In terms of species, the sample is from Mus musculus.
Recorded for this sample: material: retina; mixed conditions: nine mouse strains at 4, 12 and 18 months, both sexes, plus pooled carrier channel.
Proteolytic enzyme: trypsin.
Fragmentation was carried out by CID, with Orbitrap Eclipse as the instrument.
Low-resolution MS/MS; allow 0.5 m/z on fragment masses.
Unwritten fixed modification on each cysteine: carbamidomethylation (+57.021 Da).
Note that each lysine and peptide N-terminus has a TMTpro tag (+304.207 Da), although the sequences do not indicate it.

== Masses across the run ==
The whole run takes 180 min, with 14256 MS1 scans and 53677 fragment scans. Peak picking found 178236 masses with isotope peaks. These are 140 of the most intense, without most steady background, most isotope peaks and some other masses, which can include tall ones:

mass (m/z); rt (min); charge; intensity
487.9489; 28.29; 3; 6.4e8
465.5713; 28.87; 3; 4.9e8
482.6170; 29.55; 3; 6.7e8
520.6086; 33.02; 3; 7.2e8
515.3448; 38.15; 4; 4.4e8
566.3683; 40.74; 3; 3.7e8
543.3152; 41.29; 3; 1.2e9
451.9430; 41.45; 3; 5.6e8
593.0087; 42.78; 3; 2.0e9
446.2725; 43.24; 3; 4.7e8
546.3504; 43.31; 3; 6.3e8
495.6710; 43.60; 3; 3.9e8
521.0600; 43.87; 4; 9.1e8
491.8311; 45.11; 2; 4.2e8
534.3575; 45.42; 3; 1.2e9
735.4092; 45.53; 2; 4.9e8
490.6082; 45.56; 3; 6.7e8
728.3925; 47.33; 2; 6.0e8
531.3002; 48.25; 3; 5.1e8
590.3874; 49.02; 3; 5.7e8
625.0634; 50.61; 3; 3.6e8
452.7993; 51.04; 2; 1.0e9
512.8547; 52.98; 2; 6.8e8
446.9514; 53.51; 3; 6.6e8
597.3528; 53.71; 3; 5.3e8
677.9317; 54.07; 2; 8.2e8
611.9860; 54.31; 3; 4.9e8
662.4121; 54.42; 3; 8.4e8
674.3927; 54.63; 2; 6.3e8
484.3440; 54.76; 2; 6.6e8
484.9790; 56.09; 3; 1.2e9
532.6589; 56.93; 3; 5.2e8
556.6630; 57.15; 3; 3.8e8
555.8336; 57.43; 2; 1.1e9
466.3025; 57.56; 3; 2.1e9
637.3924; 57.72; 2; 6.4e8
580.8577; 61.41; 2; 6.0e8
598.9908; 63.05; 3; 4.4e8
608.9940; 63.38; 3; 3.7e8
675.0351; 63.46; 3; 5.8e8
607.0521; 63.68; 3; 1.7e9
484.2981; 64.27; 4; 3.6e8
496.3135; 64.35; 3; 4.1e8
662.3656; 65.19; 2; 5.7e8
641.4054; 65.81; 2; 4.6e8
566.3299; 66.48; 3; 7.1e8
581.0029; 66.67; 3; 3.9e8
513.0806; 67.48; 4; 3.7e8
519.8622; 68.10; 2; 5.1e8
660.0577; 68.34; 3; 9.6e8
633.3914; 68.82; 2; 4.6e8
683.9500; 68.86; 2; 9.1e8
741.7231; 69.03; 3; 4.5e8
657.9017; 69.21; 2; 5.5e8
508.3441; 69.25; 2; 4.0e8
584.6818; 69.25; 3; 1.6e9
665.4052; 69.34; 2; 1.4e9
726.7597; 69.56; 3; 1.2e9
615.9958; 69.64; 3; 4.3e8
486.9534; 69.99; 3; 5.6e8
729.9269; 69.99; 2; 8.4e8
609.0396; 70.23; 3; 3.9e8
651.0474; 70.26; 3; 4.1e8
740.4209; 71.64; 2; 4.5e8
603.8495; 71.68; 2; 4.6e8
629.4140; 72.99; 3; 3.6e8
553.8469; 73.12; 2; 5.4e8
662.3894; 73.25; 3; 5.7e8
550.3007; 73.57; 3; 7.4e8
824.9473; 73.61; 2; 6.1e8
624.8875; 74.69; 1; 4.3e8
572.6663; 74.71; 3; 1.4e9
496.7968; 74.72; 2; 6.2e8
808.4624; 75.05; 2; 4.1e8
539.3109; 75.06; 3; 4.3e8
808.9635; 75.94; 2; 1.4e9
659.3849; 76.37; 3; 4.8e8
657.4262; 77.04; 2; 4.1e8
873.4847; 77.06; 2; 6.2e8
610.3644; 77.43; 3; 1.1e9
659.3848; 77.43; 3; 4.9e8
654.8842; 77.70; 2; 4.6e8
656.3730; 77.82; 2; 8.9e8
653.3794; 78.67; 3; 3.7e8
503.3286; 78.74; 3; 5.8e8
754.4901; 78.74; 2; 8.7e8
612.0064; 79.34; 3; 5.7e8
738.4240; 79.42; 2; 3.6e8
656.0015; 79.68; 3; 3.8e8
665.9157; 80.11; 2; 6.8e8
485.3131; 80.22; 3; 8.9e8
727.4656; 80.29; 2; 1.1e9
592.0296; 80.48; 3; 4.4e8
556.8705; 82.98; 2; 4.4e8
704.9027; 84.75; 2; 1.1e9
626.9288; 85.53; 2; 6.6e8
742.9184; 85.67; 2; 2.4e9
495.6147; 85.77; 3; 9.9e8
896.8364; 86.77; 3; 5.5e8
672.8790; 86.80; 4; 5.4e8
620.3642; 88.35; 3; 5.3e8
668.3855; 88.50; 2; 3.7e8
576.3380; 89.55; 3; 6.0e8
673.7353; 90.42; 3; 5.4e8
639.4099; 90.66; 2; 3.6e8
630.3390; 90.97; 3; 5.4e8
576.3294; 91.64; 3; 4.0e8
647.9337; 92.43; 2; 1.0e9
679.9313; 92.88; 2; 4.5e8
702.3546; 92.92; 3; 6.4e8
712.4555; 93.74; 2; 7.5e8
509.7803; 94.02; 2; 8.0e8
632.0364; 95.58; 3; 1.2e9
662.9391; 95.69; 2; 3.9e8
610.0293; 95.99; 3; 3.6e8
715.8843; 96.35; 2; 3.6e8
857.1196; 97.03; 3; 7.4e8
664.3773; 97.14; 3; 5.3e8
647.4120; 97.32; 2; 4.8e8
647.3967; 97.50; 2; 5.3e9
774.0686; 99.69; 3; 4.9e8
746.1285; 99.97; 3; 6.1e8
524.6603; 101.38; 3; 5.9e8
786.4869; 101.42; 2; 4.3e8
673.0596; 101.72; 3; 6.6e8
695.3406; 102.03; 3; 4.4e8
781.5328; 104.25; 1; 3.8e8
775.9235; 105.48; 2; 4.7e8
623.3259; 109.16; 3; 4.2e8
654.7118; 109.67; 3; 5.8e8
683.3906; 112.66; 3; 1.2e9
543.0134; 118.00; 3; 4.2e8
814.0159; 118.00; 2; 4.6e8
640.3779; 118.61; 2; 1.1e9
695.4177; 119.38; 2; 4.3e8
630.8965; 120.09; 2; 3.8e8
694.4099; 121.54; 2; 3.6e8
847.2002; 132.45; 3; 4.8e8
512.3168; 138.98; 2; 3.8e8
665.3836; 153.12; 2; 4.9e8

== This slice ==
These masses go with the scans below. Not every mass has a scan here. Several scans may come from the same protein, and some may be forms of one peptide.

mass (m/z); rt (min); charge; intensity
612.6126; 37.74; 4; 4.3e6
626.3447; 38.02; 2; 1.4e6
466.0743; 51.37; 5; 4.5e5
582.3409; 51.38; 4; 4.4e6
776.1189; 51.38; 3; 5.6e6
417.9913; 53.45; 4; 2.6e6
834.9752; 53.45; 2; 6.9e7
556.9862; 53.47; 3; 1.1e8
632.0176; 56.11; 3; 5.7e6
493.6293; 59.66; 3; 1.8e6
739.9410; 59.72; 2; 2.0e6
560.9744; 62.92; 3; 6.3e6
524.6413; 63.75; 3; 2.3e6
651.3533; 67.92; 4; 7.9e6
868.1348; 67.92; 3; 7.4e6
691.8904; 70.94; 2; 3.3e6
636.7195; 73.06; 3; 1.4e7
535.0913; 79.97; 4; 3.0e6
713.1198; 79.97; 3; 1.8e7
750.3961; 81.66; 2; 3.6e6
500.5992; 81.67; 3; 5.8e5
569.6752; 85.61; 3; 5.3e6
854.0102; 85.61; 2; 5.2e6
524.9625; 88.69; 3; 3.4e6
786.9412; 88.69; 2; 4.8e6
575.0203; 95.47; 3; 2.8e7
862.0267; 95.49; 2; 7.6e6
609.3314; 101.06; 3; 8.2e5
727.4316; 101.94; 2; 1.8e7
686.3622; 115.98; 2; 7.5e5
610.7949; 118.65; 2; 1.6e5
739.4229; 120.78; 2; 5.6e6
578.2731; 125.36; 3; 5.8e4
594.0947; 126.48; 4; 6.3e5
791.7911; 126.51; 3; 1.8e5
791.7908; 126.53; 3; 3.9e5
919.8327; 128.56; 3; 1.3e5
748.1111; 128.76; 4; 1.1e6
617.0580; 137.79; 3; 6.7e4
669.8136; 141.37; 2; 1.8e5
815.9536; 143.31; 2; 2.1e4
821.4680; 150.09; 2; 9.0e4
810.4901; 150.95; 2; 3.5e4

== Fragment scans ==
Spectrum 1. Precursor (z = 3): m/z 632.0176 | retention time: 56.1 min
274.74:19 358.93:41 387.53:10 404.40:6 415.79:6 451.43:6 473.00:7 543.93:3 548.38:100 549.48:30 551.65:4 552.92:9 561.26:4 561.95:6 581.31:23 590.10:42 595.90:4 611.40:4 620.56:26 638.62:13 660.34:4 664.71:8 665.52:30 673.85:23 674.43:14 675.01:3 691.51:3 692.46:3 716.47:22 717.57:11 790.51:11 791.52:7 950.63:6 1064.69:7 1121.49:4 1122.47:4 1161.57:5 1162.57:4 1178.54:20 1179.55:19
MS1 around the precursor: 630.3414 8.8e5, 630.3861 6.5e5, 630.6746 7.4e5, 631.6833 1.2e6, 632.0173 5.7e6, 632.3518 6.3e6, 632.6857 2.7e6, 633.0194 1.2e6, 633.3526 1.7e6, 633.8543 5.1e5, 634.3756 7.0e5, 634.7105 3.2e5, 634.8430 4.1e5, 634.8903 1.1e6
What each peak is: y1 451.43, y2 548.38, y2++ 274.74, y4 716.47, y4++ 358.93, y5++ 387.53, y6++ 415.79, y7++ 473.00, y8++ 552.92, b1 404.40, b4 691.51, b5 790.51, b6 950.63, b7 1064.69, b8 1121.49, b8++ 561.26, b9 1178.54, b9++ 590.10, b10++ 638.62, b11++ 673.85, b9-NH3 1161.57, y2 isotope 549.48, b5 isotope 791.52, b8 isotope 1122.47, b9-NH3 isotope 1162.57
Top candidate: VGTEVCNGGPAPK (prob. 0.99)
Source protein: Rod cGMP-specific 3',5'-cyclic phosphodiesterase subunit beta (Pde6b, P23440)

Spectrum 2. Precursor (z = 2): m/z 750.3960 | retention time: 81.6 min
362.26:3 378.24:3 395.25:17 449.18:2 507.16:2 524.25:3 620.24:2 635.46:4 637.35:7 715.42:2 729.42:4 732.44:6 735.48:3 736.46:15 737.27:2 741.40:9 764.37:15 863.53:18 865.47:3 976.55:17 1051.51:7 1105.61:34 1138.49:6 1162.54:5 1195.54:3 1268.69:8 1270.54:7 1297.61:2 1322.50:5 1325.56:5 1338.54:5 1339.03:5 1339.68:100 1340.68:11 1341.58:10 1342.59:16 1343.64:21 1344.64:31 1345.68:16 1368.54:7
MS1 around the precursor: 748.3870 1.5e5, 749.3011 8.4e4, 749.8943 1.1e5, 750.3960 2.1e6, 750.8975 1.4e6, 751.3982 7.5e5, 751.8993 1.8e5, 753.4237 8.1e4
What each peak is: y3 395.25, y4 524.25, y5 637.35, y6 736.46, y7 865.47, y8 1051.51, y9 1138.49, b1 362.26, b2 449.18, b3 635.46, b4 764.37, b5 863.53, b6 976.55, b7 1105.61, b8 1162.54, b9 1325.56, y3-NH3 378.24, y4-NH3 507.16, y5-NH3 620.24, precursor-H2O++ 741.40, y6 isotope 737.27
Top candidate: GSWEVIEGYR (prob. 0.99)
Source protein: Glutamate dehydrogenase 1, mitochondrial (Glud1, P26443)

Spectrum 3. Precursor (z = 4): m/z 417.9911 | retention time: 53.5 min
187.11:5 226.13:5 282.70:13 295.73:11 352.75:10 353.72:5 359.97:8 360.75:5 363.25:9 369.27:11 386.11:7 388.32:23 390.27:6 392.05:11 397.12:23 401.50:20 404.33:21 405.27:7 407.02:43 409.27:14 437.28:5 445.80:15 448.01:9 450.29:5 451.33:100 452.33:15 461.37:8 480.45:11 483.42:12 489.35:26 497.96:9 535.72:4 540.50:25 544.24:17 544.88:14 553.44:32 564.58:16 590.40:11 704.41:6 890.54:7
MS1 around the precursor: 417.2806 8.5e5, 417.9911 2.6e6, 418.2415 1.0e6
What each peak is: y1 451.33, y1++ 226.13, y2 564.58, y2++ 282.70, y4++ 390.27, y5++ 448.01, y6++ 483.42, y7++ 540.50, b1 404.33, b2 461.37, b3 590.40, b4 704.41, b5++ 388.32, b6 890.54, b6++ 445.80, b7++ 489.35, b8++ 553.44, b7-H2O++ 480.45, b1 isotope 405.27, y1 isotope 452.33
Top candidate: VGENADSQIK (prob. 0.99)
Source protein: Histone H1.0 (H1-0, P10922)

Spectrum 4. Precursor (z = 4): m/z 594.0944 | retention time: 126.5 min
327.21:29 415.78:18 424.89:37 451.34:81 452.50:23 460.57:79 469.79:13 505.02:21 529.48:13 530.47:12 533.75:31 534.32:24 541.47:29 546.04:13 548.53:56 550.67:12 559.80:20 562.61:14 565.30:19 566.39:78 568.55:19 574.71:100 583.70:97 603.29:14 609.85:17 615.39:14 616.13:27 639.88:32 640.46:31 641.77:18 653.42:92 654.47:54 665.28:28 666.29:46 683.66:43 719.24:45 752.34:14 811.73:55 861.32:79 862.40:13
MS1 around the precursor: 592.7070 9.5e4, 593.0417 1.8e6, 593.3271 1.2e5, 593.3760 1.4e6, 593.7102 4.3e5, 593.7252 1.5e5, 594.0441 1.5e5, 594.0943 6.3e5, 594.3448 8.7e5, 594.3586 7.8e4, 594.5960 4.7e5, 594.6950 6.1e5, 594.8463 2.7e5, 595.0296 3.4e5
What each peak is: y1 451.34, y2 566.39, y3 653.42, y3++ 327.21, y4 752.34, y6++ 505.02, y7++ 548.53, y10++ 719.24, b8++ 583.70, b9++ 639.88, b10++ 683.66, b12++ 811.73, b13++ 861.32, y1 isotope 452.50
Top candidate: VFLTTAEVISQQVSDK (prob. 0.99)
Source protein: NADP-dependent malic enzyme (Me1, P06801)

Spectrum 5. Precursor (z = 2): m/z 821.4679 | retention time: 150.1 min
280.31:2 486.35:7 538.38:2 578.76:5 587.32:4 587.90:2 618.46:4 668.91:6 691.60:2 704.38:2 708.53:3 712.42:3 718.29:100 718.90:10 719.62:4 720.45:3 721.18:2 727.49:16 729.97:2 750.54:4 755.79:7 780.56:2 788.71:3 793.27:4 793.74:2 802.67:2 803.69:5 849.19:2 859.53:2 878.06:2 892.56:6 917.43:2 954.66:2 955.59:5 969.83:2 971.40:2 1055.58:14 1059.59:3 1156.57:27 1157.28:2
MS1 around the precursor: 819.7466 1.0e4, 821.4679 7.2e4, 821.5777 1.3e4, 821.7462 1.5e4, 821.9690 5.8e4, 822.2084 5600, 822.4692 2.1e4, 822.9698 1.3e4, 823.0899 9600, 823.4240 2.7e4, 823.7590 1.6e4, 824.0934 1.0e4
What each peak is: y5 486.35, y6 587.32, y7 750.54, y10 1059.59, b4 793.27, b5 892.56, b6 1055.58, b7 1156.57
Top candidate: FMPIVYTPTVGL (prob. 0.90)
Source protein: NADP-dependent malic enzyme (Me1, P06801) (or a close relative)

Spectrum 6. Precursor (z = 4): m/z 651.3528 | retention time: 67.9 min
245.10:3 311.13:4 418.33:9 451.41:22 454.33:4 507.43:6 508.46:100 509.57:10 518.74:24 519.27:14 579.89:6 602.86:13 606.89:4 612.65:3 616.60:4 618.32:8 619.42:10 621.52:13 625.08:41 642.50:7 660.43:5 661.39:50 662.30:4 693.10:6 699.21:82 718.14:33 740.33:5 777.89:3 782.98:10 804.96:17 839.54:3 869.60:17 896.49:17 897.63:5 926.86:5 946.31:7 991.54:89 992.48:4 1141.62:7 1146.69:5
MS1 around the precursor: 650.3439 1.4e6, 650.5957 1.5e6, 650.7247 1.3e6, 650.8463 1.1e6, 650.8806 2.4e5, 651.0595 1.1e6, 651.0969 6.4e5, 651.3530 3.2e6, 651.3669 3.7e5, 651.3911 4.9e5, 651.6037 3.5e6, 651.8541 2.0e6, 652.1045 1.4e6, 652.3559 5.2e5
What each peak is: y1 451.41, y2 508.46, y3 621.52, y8++ 642.50, b1 418.33, b3++ 454.33, b4++ 518.74, b6++ 602.86, b7++ 660.43, b9++ 804.96, b10++ 869.60, b12++ 991.54, y12-H2O++ 839.54, y2 isotope 509.57
Top candidate: LGKEPADCEEDELGK (prob. 0.99)
Source protein: Rod cGMP-specific 3',5'-cyclic phosphodiesterase subunit beta (Pde6b, P23440)

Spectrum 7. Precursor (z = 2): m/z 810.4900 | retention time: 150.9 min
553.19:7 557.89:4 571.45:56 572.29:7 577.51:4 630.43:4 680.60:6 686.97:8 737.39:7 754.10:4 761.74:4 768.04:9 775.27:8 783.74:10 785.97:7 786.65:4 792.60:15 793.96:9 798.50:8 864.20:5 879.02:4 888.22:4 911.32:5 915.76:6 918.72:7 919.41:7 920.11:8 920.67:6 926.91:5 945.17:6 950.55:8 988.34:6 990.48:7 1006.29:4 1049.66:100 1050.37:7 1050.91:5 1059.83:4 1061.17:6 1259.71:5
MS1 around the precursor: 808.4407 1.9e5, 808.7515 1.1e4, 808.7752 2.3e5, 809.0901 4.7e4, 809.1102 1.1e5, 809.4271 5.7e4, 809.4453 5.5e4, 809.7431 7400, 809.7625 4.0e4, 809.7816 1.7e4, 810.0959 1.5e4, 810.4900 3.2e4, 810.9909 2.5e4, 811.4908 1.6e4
What each peak is: y5 571.45, y7 783.74, b6 950.55, b7 1049.66, b9 1259.71, y5 isotope 572.29
Top candidate: GALQYLVPILTQ (prob. 0.55)
Source protein: Importin subunit beta-1 (Kpnb1, P70168), if the peptide is right

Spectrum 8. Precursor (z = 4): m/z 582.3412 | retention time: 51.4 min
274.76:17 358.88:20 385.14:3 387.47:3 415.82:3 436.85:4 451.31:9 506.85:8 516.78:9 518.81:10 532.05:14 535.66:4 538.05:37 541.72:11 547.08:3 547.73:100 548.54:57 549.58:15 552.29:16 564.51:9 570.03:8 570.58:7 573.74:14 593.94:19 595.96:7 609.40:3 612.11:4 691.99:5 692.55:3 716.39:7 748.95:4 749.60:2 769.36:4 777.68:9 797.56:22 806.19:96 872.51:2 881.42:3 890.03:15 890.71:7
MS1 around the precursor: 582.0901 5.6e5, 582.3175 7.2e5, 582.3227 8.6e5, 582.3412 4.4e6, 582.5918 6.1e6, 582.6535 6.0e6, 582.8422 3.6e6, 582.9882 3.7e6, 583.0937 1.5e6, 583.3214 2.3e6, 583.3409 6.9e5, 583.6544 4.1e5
Against scan 1, this peptide measures about 432.30 Da heavier. Shared peaks include that scan's y1, y2++, y4, y4++, y5++ and y6++. Shifted by that mass, divided by the ion's charge: that scan's b8++ to 777.68 (b9++ here), b9++ to 806.19 (b10++ here), b11++ to 890.03 (b12++ here).
What each peak is: y1 451.31, y2++ 274.76, y4 716.39, y4++ 358.88, y5++ 387.47, y6++ 415.82, b6++ 612.11, b7++ 691.99, b8++ 748.95, b9++ 777.68, b10++ 806.19, b12++ 890.03
Top candidate: KVGTEVCNGGPAPK (prob. 0.99)
Source protein: Rod cGMP-specific 3',5'-cyclic phosphodiesterase subunit beta (Pde6b, P23440)

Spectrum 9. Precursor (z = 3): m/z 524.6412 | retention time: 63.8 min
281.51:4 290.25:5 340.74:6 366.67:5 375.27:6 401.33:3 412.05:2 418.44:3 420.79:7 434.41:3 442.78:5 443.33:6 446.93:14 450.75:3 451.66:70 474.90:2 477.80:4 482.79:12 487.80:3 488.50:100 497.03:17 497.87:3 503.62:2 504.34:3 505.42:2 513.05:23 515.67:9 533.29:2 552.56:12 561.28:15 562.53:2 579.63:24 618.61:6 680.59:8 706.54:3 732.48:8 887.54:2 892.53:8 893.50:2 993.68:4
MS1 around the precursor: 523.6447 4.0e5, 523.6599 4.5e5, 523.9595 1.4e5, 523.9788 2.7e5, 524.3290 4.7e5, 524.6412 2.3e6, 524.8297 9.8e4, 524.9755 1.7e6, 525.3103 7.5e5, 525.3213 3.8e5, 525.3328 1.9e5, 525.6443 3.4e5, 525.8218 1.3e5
What each peak is: y1 451.66, y2 579.63, y3 680.59, y4++ 420.79, b1 418.44, b3 618.61, b4 732.48, b5 892.53, b5++ 446.93, b6 993.68, y1-NH3 434.41, b6-H2O++ 488.50, b7-H2O++ 552.56, b5 isotope 893.50
Top candidate: ISLNCTQK (prob. 0.99)
Source protein: NIF3-like protein 1 (Nif3l1, Q9EQ80)

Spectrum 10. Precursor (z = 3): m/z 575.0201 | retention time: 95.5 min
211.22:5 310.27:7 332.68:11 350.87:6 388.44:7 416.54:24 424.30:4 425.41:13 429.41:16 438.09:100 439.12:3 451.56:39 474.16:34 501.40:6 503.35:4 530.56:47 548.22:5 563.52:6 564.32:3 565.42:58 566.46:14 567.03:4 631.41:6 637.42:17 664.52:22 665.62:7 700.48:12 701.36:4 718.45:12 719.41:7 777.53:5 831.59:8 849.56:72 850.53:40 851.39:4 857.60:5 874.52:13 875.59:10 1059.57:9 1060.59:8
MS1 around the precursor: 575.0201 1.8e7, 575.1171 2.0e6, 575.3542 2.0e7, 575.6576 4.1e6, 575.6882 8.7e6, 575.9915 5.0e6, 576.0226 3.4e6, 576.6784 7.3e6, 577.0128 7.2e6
What each peak is: y1 451.56, y2 565.42, y3 664.52, y3++ 332.68, y4 777.53, y5 874.52, y5++ 438.09, y6++ 503.35, b3 631.41, b4 718.45, b5 849.56, b5++ 425.41, b6++ 474.16, b7 1059.57, b7++ 530.56, y5-NH3 857.60, b2-NH3 501.40, b4-H2O 700.48, b5-H2O 831.59, b5-H2O++ 416.54, y2 isotope 566.46, y3 isotope 665.62, b4-H2O isotope 701.36, b4 isotope 719.41, b5 isotope 850.53
Top candidate: NVLSMPIVNK (prob. 0.99)
Source protein: Rod cGMP-specific 3',5'-cyclic phosphodiesterase subunit beta (Pde6b, P23440) (or a close relative)

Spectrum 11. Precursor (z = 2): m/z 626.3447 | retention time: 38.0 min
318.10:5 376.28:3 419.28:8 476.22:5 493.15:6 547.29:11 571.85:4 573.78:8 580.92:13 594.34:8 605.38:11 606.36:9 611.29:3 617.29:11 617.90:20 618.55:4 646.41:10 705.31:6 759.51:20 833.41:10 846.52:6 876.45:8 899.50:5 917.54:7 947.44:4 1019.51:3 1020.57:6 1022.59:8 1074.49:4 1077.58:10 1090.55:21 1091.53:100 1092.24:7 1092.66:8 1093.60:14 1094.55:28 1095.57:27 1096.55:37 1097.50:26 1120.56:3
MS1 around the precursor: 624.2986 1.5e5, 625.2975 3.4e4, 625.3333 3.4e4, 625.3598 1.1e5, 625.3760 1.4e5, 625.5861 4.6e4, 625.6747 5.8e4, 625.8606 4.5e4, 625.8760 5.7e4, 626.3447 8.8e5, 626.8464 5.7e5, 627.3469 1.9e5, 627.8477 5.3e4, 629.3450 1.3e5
What each peak is: y4 493.15, y5 606.36, y6 705.31, y7 833.41, b1 419.28, b2 547.29, b3 646.41, b4 759.51, b5 846.52, b6 917.54, b7 1077.58, y2-NH3 318.10, y4-NH3 476.22, b6-H2O 899.50, a3 618.55, precursor-H2O++ 617.29
Top candidate: NQVISACR (prob. 0.99)
Source protein: BBSome complex member BBS2 (Bbs2, Q9CWF6)

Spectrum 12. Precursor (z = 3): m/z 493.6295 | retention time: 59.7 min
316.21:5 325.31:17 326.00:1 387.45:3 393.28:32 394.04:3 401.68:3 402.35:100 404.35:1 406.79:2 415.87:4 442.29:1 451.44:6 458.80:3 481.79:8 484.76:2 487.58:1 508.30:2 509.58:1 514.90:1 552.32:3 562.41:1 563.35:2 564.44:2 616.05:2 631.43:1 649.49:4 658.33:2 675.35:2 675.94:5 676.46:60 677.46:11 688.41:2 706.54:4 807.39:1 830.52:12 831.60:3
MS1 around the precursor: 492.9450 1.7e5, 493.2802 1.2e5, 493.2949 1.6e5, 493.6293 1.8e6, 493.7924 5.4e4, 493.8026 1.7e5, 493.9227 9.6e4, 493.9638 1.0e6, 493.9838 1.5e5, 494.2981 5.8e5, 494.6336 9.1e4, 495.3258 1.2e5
What each peak is: y1 451.44, y2 552.32, y3 649.49, y3++ 325.31, y4 706.54, y5++ 402.35, y6++ 458.80, b3 676.46, b4++ 387.45, b5 830.52, b5++ 415.87, y5-H2O++ 393.28, b3 isotope 677.46, b5 isotope 831.60
Top candidate: EELPGPTK (prob. 0.99)
Source protein: Rod cGMP-specific 3',5'-cyclic phosphodiesterase subunit beta (Pde6b, P23440)

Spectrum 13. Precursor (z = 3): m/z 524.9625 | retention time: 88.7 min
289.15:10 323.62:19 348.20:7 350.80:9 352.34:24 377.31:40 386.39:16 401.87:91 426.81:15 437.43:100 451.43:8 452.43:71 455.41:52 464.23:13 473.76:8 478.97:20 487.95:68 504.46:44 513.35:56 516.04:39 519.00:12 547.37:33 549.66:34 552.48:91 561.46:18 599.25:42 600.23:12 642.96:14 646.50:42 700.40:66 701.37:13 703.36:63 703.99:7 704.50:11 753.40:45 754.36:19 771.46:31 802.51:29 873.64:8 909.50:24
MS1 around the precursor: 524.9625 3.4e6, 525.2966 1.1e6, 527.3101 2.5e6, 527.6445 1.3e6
What each peak is: y2 289.15, y3 452.43, y4 599.25, y5 700.40, y5++ 350.80, y6 771.46, y6++ 386.39, y8++ 464.23, b2 547.37, b3 646.50, b4 703.36, b4++ 352.34, b5 802.51, b5++ 401.87, b6 873.64, b6++ 437.43, b7++ 487.95, b9++ 642.96, y7-H2O++ 426.81, y8-H2O 909.50, b7-H2O++ 478.97, b8-H2O++ 552.48, b8++ or y10-H2O++ 561.46, precursor-H2O+++ 519.00, y4 isotope 600.23, y5 isotope 701.37
Top candidate: EIVGVATFYNR (prob. 0.99)
Source protein: Rod cGMP-specific 3',5'-cyclic phosphodiesterase subunit beta (Pde6b, P23440) (or a close relative)

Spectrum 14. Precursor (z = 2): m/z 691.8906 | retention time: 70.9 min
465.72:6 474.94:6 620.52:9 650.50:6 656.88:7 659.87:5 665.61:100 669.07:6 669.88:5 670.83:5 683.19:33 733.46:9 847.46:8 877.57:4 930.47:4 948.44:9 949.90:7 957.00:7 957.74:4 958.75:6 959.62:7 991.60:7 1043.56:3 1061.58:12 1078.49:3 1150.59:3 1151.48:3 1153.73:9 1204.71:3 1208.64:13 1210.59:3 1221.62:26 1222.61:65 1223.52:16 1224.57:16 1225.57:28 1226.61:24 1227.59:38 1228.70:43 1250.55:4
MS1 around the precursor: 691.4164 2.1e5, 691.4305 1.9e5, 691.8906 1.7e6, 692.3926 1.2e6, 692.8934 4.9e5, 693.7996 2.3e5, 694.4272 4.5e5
What each peak is: y5 650.50, y7 877.57, y8 991.60, b3 620.52, b4 733.46, b5 847.46, b6 948.44, b7 1061.58, b8 1208.64, b6-H2O 930.47, b7-H2O 1043.56, precursor-H2O++ 683.19
Top candidate: SNNINTLFR (prob. 0.99)
Source protein: BBSome complex member BBS2 (Bbs2, Q9CWF6)

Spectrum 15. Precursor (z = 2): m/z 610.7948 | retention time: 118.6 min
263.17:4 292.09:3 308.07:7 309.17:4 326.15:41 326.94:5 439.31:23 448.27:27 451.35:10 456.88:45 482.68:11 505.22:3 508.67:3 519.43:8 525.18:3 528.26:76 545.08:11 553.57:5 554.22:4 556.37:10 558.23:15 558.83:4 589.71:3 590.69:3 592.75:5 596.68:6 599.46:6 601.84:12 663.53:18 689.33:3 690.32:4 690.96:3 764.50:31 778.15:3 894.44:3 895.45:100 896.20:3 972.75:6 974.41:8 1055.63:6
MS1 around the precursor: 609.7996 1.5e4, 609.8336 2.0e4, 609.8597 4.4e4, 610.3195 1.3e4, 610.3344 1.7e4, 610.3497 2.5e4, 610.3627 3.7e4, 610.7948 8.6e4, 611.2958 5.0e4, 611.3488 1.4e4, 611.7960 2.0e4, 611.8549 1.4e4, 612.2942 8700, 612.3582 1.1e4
What each peak is: y2 326.15, y4 558.23, y5 689.33, b3 663.53, b4 764.50, b5 895.45, b6 1055.63, y2-H2O 308.07, y3-H2O 439.31, precursor-H2O++ 601.84
Top candidate: NLMTMCF (prob. 0.99)
Source protein: Uncharacterized protein KIAA0513 (Kiaa0513, Q8R0A7)

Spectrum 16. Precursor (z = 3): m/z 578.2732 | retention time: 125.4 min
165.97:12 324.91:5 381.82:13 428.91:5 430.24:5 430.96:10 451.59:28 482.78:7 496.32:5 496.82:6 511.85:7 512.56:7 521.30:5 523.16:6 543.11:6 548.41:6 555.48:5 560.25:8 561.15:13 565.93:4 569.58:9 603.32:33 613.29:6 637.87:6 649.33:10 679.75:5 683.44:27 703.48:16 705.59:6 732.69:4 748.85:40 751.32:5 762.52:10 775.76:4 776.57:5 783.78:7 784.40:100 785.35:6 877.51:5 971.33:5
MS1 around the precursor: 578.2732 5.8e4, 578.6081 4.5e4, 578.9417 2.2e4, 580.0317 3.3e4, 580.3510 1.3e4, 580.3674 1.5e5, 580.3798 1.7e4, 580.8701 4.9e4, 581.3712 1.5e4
What each peak is: y1 165.97, y8 971.33, b3 649.33, b4 762.52, b4++ 381.82, b5 877.51, b6++ 496.82, b8++ 603.32, b9++ 683.44, b10++ 748.85, b11++ 784.40, b2-H2O 560.25
Top candidate: ICALDDNVCMAF (prob. 0.90)
Source protein: Proteasome subunit alpha type-7 (Psma7, Q9Z2U0)

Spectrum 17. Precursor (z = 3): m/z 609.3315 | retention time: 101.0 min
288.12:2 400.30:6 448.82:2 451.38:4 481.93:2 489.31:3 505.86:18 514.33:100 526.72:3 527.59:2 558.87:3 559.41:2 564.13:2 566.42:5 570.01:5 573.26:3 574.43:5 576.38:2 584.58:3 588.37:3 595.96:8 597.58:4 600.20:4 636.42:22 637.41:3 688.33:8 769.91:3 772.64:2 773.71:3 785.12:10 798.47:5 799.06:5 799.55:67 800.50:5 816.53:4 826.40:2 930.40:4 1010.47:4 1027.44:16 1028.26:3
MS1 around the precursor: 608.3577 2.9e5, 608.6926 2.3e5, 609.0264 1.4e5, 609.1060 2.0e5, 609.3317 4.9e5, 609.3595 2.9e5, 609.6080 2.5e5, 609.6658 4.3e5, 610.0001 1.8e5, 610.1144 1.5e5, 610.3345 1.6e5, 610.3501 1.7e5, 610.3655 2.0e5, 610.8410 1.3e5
What each peak is: y2 288.12, y5 573.26, y6 688.33, y8 930.40, y9 1027.44, y9++ 514.33, y10++ 595.96, b2 489.31, b3 636.42, b4 799.55, b6 1010.47, b6++ 505.86, b7++ 570.01, b11++ 769.91, b12++ 826.40, b3 isotope 637.41, b4 isotope 800.50, y9 isotope 1028.26
Top candidate: LAFYPNQDGDILR (prob. 0.99)
Source protein: GTPase-activating protein and VPS9 domain-containing protein 1 (Gapvd1, Q6PAR5)

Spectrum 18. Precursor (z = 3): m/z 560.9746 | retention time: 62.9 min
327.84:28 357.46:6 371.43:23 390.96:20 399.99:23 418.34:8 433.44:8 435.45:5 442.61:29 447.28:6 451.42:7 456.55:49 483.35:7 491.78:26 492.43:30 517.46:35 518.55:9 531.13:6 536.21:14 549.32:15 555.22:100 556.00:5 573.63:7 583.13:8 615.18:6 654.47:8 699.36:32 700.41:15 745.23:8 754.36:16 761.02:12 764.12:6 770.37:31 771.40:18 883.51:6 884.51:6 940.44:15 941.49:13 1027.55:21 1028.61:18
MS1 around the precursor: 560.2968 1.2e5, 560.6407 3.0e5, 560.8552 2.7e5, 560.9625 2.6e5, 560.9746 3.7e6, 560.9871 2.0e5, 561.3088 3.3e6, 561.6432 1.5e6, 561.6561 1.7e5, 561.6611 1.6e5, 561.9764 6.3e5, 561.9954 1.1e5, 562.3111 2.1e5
What each peak is: y4 536.21, y5 699.36, y6 770.37, y7 883.51, y7++ 442.61, y8 940.44, y9 1027.55, y10++ 583.13, b1 418.34, b2 517.46, b3 654.47, b3++ 327.84, b4++ 371.43, b5++ 399.99, b6++ 456.55, b7++ 491.78, b11++ 754.36, y7-H2O++ 433.44, b6-H2O++ 447.28, b11-H2O++ 745.23, precursor-H2O+++ 555.22, b2 isotope 518.55, y5 isotope 700.41, y6 isotope 771.40
Top candidate: IVHSGLAYTMER (prob. 0.99)
Source protein: Glutamate dehydrogenase 1, mitochondrial (Glud1, P26443)

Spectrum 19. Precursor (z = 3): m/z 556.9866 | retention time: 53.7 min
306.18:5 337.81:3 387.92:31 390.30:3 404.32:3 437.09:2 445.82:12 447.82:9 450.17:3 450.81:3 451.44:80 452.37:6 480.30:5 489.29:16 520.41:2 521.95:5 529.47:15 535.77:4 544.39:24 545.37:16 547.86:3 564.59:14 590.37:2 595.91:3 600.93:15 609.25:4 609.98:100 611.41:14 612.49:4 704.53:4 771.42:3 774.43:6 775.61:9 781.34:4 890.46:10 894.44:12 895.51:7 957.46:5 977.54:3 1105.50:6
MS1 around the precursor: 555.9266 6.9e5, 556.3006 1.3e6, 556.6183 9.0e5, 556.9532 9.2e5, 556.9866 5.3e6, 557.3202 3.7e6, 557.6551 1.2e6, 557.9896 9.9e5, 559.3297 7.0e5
Same neutral mass as scan 3, at another charge and at about the same time. Recurring here: scan 3's b5++, b6, b6++, b7++, y1, y2, y4++ and y5++.
What each peak is: y1 451.44, y2 564.59, y4++ 390.30, y5 894.44, y5++ 447.82, b1 404.32, b3 590.37, b4 704.53, b5 775.61, b5++ 387.92, b6 890.46, b6++ 445.82, b7 977.54, b7++ 489.29, b8 1105.50, b9++ 609.98, y8-H2O++ 595.91, b7-H2O++ 480.30, b8-H2O++ 544.39, b9-H2O++ 600.93, y1 isotope 452.37, y5 isotope 895.51
Top candidate: VGENADSQIK (prob. 0.99)
Source protein: Histone H1.0 (H1-0, P10922)

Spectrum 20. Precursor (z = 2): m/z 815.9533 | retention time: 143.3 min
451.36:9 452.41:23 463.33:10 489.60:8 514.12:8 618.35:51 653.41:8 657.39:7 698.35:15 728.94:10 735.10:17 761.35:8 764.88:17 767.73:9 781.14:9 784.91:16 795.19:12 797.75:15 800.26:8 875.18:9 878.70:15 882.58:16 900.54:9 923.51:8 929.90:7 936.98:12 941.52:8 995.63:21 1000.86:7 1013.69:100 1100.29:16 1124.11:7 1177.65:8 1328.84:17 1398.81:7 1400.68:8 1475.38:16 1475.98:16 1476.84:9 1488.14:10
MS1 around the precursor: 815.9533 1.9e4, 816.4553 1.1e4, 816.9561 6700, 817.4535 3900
What each peak is: y5 618.35, b1 452.41, b3 698.35, b5 900.54, b6 1013.69, b9 1328.84, b10 1475.98, b5-H2O 882.58, b6-H2O 995.63, b10 isotope 1476.84
Top candidate: FFVTTLPAFFH (prob. 0.99)
Source protein: Thioredoxin-related transmembrane protein 4 (Tmx4, Q8C0L0)

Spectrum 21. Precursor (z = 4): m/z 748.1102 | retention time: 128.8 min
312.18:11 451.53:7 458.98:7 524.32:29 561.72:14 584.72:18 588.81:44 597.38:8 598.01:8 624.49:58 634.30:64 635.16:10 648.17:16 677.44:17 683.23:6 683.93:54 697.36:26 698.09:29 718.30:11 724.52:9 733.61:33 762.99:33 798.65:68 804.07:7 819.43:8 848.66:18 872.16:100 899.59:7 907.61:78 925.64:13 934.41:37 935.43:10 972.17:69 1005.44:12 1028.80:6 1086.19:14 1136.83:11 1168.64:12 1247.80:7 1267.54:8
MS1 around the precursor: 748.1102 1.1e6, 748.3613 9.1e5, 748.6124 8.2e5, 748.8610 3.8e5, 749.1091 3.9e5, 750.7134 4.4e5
What each peak is: y2 312.18, y9++ 561.72, y10++ 597.38, y11++ 648.17, y12++ 697.36, y13++ 762.99, y14++ 798.65, y15++ 872.16, y16++ 907.61, y17++ 972.17, y18++ 1028.80, y19++ 1086.19, y19+++ 724.52, y20++ 1136.83, b3 718.30, b4 819.43, b7++ 588.81, b8 1247.80, b8++ 624.49, b12++ 848.66, b14-H2O++ 925.64, b6++ or y8-H2O++ 524.32, b5 or b14++ 934.41
Top candidate: SYYTDLEAFAMVTAGLCHDIDHR (prob. 0.99)
Source protein: Rod cGMP-specific 3',5'-cyclic phosphodiesterase subunit beta (Pde6b, P23440)

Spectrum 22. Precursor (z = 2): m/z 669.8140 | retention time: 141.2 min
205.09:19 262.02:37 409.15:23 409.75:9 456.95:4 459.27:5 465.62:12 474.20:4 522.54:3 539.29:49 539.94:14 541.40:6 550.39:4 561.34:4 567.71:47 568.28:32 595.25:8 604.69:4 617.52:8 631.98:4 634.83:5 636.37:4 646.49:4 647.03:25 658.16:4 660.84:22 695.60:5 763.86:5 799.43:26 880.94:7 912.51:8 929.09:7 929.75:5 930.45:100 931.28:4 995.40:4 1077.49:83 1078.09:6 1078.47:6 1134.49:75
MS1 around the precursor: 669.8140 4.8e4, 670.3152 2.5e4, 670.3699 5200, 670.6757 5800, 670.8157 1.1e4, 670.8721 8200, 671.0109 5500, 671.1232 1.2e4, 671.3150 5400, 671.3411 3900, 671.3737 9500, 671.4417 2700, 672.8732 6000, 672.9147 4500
What each peak is: y1 205.09, y2 262.02, y3 409.15, b3 636.37, b4 799.43, b5 930.45, b6 1077.49, b7 1134.49, b5-H2O 912.51, precursor-H2O++ 660.84, b5 isotope 931.28
Top candidate: AMEYMFGW (prob. 0.99)
Source protein: Nucleoporin NUP35 (Nup35, Q8R4R6)

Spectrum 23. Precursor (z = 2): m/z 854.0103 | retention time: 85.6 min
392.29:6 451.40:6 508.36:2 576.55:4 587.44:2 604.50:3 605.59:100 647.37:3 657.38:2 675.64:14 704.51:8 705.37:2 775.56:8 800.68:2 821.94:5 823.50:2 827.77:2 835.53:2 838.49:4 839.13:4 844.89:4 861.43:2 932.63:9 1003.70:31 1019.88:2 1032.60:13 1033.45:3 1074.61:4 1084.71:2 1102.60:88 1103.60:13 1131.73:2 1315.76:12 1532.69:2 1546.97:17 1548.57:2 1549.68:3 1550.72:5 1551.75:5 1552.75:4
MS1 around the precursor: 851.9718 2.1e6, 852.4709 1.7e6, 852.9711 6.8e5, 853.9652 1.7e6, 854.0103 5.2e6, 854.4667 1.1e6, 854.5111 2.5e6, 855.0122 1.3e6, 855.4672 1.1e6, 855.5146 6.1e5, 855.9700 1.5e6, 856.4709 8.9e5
What each peak is: y1 451.40, y2 508.36, y3 605.59, y4 704.51, y5 775.56, y7 1032.60, y10 1315.76, b1 392.29, b3 576.55, b4 675.64, b5 861.43, b6 932.63, b7 1003.70, b8 1102.60, y3-H2O 587.44, b4-H2O 657.38, b8-H2O 1084.71, a4 647.37, a8 1074.61, y4 isotope 705.37, y7 isotope 1033.45, b8 isotope 1103.60
Top candidate: SPSVWAAVPGK (prob. 0.99)
Source protein: Profilin-1 (Pfn1, P62962)

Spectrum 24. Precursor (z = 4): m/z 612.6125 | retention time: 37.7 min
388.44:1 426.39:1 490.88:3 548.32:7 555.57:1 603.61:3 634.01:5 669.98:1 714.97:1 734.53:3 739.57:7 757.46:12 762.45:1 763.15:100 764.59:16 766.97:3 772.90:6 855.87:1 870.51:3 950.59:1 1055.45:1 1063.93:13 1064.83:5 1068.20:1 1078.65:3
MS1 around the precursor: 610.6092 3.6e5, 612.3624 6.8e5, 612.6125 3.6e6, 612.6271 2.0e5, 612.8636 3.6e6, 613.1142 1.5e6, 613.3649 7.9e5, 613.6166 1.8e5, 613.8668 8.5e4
What each peak is: y2 548.32
Top candidate: KNEEDENKPK (prob. 0.90)
Source protein: Uncharacterized protein KIAA0513 (Kiaa0513, Q8R0A7)

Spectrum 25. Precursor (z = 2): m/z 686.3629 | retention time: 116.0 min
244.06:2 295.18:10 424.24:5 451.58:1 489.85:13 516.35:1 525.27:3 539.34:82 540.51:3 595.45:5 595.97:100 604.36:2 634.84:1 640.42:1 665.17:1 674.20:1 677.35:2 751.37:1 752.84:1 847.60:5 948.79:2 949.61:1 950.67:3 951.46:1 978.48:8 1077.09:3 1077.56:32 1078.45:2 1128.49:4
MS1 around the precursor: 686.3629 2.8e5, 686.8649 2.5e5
What each peak is: y2 295.18, y4 525.27, b3 604.36, b5 847.60, b6 978.48, b6++ 489.85, b7 1077.56, b7 isotope 1078.45
Top candidate: DIAQDMVLY (prob. 0.99)
Source protein: Rod cGMP-specific 3',5'-cyclic phosphodiesterase subunit beta (Pde6b, P23440)

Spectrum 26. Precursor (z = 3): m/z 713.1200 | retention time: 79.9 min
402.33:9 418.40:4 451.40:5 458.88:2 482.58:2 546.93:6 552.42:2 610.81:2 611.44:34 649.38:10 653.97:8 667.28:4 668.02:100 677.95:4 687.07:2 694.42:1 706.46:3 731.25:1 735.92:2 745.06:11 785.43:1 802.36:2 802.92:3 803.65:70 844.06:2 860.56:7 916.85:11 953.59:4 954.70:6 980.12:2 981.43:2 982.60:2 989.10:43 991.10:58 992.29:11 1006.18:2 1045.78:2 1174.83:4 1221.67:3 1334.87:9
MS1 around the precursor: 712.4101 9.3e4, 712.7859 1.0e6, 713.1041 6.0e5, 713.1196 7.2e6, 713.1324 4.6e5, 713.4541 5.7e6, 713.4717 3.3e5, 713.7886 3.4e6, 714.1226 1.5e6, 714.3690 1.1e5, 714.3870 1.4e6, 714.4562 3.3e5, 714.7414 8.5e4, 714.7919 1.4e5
Compared with scan 12, this peptide measures about 658.47 Da heavier. The peaks in common include scan 12's y1, y2, y3, y4, y5++ and y6++. Shifted by that mass, divided by the ion's charge: scan 12's b3 to 1334.87 (b6 here), b5++ to 745.06 (b8++ here).
What each peak is: y1 451.40, y2 552.42, y3 649.38, y4 706.46, y5 803.65, y5++ 402.33, y6 916.85, y6++ 458.88, y7 1045.78, y8 1174.83, y10++ 860.56, b1 418.40, b3++ 482.58, b4++ 546.93, b5 1221.67, b5++ 611.44, b6 1334.87, b6++ 668.02, b8++ 745.06
Top candidate: ILKEELPGPTK (prob. 0.99)
Source protein: Rod cGMP-specific 3',5'-cyclic phosphodiesterase subunit beta (Pde6b, P23440)

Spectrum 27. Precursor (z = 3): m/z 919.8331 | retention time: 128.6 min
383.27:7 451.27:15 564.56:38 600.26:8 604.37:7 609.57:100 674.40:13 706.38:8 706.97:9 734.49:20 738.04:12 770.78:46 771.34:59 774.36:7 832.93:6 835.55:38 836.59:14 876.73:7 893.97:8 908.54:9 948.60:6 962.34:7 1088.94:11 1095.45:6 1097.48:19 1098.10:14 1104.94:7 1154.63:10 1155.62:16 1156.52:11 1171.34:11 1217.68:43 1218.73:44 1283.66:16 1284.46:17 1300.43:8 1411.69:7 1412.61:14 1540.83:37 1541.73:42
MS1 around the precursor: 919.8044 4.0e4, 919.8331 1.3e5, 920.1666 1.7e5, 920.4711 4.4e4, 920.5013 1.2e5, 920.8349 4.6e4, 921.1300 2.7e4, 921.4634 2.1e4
What each peak is: y1 451.27, y2 564.56, y4 734.49, y5 835.55, y6 948.60, y9 1217.68, y9++ 609.57, y11++ 738.04, b2 604.37, b6 1155.62, b7 1283.66, b8 1411.69, b8++ 706.38, b9 1540.83, b9++ 771.34, b11++ 876.73, b13++ 962.34, b16++ 1097.48, y9-H2O++ 600.26, y5 isotope 836.59, b6 isotope 1156.52, b9 isotope 1541.73
Top candidate: LWYCDLQQEPN[+0.9840]GITGILK (prob. 0.95)
Source protein: Prolyl endopeptidase (Prep, Q9QUR6)

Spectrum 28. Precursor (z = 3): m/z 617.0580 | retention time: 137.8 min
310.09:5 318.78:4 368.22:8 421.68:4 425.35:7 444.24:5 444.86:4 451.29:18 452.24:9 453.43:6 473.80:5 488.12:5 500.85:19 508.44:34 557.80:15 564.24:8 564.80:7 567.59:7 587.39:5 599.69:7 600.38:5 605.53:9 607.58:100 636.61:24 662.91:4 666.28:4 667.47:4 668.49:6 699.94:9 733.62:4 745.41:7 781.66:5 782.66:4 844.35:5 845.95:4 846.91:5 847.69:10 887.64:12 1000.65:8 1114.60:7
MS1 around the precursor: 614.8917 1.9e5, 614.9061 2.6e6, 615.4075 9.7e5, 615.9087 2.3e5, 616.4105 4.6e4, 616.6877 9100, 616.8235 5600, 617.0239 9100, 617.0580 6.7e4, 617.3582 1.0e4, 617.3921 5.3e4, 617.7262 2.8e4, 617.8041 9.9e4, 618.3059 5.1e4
What each peak is: y1 451.29, y2 508.44, y3 636.61, y3++ 318.78, y5++ 425.35, b5 887.64, b5++ 444.24, b6 1000.65, b6++ 500.85, b7 1114.60, b7++ 557.80, b8++ 607.58, b10++ 699.94
Top candidate: WLLGLLNVQGK (prob. 0.99)
Source protein: Malonyl-CoA decarboxylase, mitochondrial (Mlycd, Q99J39)

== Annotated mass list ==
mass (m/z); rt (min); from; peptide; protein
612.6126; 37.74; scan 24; KNEEDENKPK; Kiaa0513
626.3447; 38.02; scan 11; NQVISACR; Bbs2
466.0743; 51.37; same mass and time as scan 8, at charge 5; KVGTEVCNGGPAPK; Pde6b
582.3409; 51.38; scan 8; KVGTEVCNGGPAPK; Pde6b
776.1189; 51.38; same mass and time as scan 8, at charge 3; KVGTEVCNGGPAPK; Pde6b
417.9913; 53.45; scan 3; VGENADSQIK; H1-0
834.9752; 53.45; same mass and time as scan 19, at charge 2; VGENADSQIK; H1-0
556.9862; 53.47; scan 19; VGENADSQIK; H1-0
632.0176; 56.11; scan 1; VGTEVCNGGPAPK; Pde6b
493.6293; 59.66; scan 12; EELPGPTK; Pde6b
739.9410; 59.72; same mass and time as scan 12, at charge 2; EELPGPTK; Pde6b
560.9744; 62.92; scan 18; IVHSGLAYTMER; Glud1
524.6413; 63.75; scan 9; ISLNCTQK; Nif3l1
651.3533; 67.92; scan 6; LGKEPADCEEDELGK; Pde6b
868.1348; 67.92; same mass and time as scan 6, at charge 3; LGKEPADCEEDELGK; Pde6b
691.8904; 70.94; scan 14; SNNINTLFR; Bbs2
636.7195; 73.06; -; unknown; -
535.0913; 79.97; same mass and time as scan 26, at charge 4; ILKEELPGPTK; Pde6b
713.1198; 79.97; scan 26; ILKEELPGPTK; Pde6b
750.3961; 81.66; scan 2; GSWEVIEGYR; Glud1
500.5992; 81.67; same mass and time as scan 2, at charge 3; GSWEVIEGYR; Glud1
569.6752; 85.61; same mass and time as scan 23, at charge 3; SPSVWAAVPGK; Pfn1
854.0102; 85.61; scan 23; SPSVWAAVPGK; Pfn1
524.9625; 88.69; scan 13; EIVGVATFYNR; Pde6b (or a close relative)
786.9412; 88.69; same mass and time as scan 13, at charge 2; EIVGVATFYNR; Pde6b (or a close relative)
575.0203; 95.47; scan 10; NVLSMPIVNK; Pde6b (or a close relative)
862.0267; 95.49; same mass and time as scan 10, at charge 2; NVLSMPIVNK; Pde6b (or a close relative)
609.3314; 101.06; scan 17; LAFYPNQDGDILR; Gapvd1
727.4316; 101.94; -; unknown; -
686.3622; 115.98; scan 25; DIAQDMVLY; Pde6b
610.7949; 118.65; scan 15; NLMTMCF; Kiaa0513
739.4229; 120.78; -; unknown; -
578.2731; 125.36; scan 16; ICALDDNVCMAF; Psma7
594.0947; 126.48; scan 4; VFLTTAEVISQQVSDK; Me1
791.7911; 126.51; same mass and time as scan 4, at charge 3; VFLTTAEVISQQVSDK; Me1
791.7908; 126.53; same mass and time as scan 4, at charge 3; VFLTTAEVISQQVSDK; Me1
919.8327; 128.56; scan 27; LWYCDLQQEPN[+0.9840]GITGILK; Prep
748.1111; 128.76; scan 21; SYYTDLEAFAMVTAGLCHDIDHR; Pde6b
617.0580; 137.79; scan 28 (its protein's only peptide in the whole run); WLLGLLNVQGK; Mlycd (rests on one peptide)
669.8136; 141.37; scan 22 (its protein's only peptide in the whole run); AMEYMFGW; Nup35 (rests on one peptide)
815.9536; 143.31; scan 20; FFVTTLPAFFH; Tmx4
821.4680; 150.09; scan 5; FMPIVYTPTVGL; Me1 (or a close relative)
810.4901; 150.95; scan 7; GALQYLVPILTQ (uncertain); Kpnb1, if the peptide is right

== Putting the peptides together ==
- Scans 1, 6, 8, 10, 12, 13, 21, 25 and 26: 9 peptides of Rod cGMP-specific 3',5'-cyclic phosphodiesterase subunit beta (Pde6b, P23440). These scans cover residues 382-391, 394-404, 446-454, 473-498, 580-602 and 836-849 of its 856 residues. 2 of the peptides could also come from a close relative.
- Scans 2 and 18: 2 peptides of Glutamate dehydrogenase 1, mitochondrial (Glud1, P26443). These scans cover residues 127-136 and 505-516 of its 558 residues.
- Scans 4 and 5: 2 peptides of NADP-dependent malic enzyme (Me1, P06801). These scans cover residues 97-108 and 477-492 of its 572 residues. 1 of the peptides could also come from a close relative.
- Scans 11 and 14: 2 peptides of BBSome complex member BBS2 (Bbs2, Q9CWF6). These scans cover residues 692-699 and 704-712 of its 721 residues.
- Scans 15 and 24: 2 peptides of Uncharacterized protein KIAA0513 (Kiaa0513, Q8R0A7). These scans cover residues 180-186 and 255-264 of its 407 residues.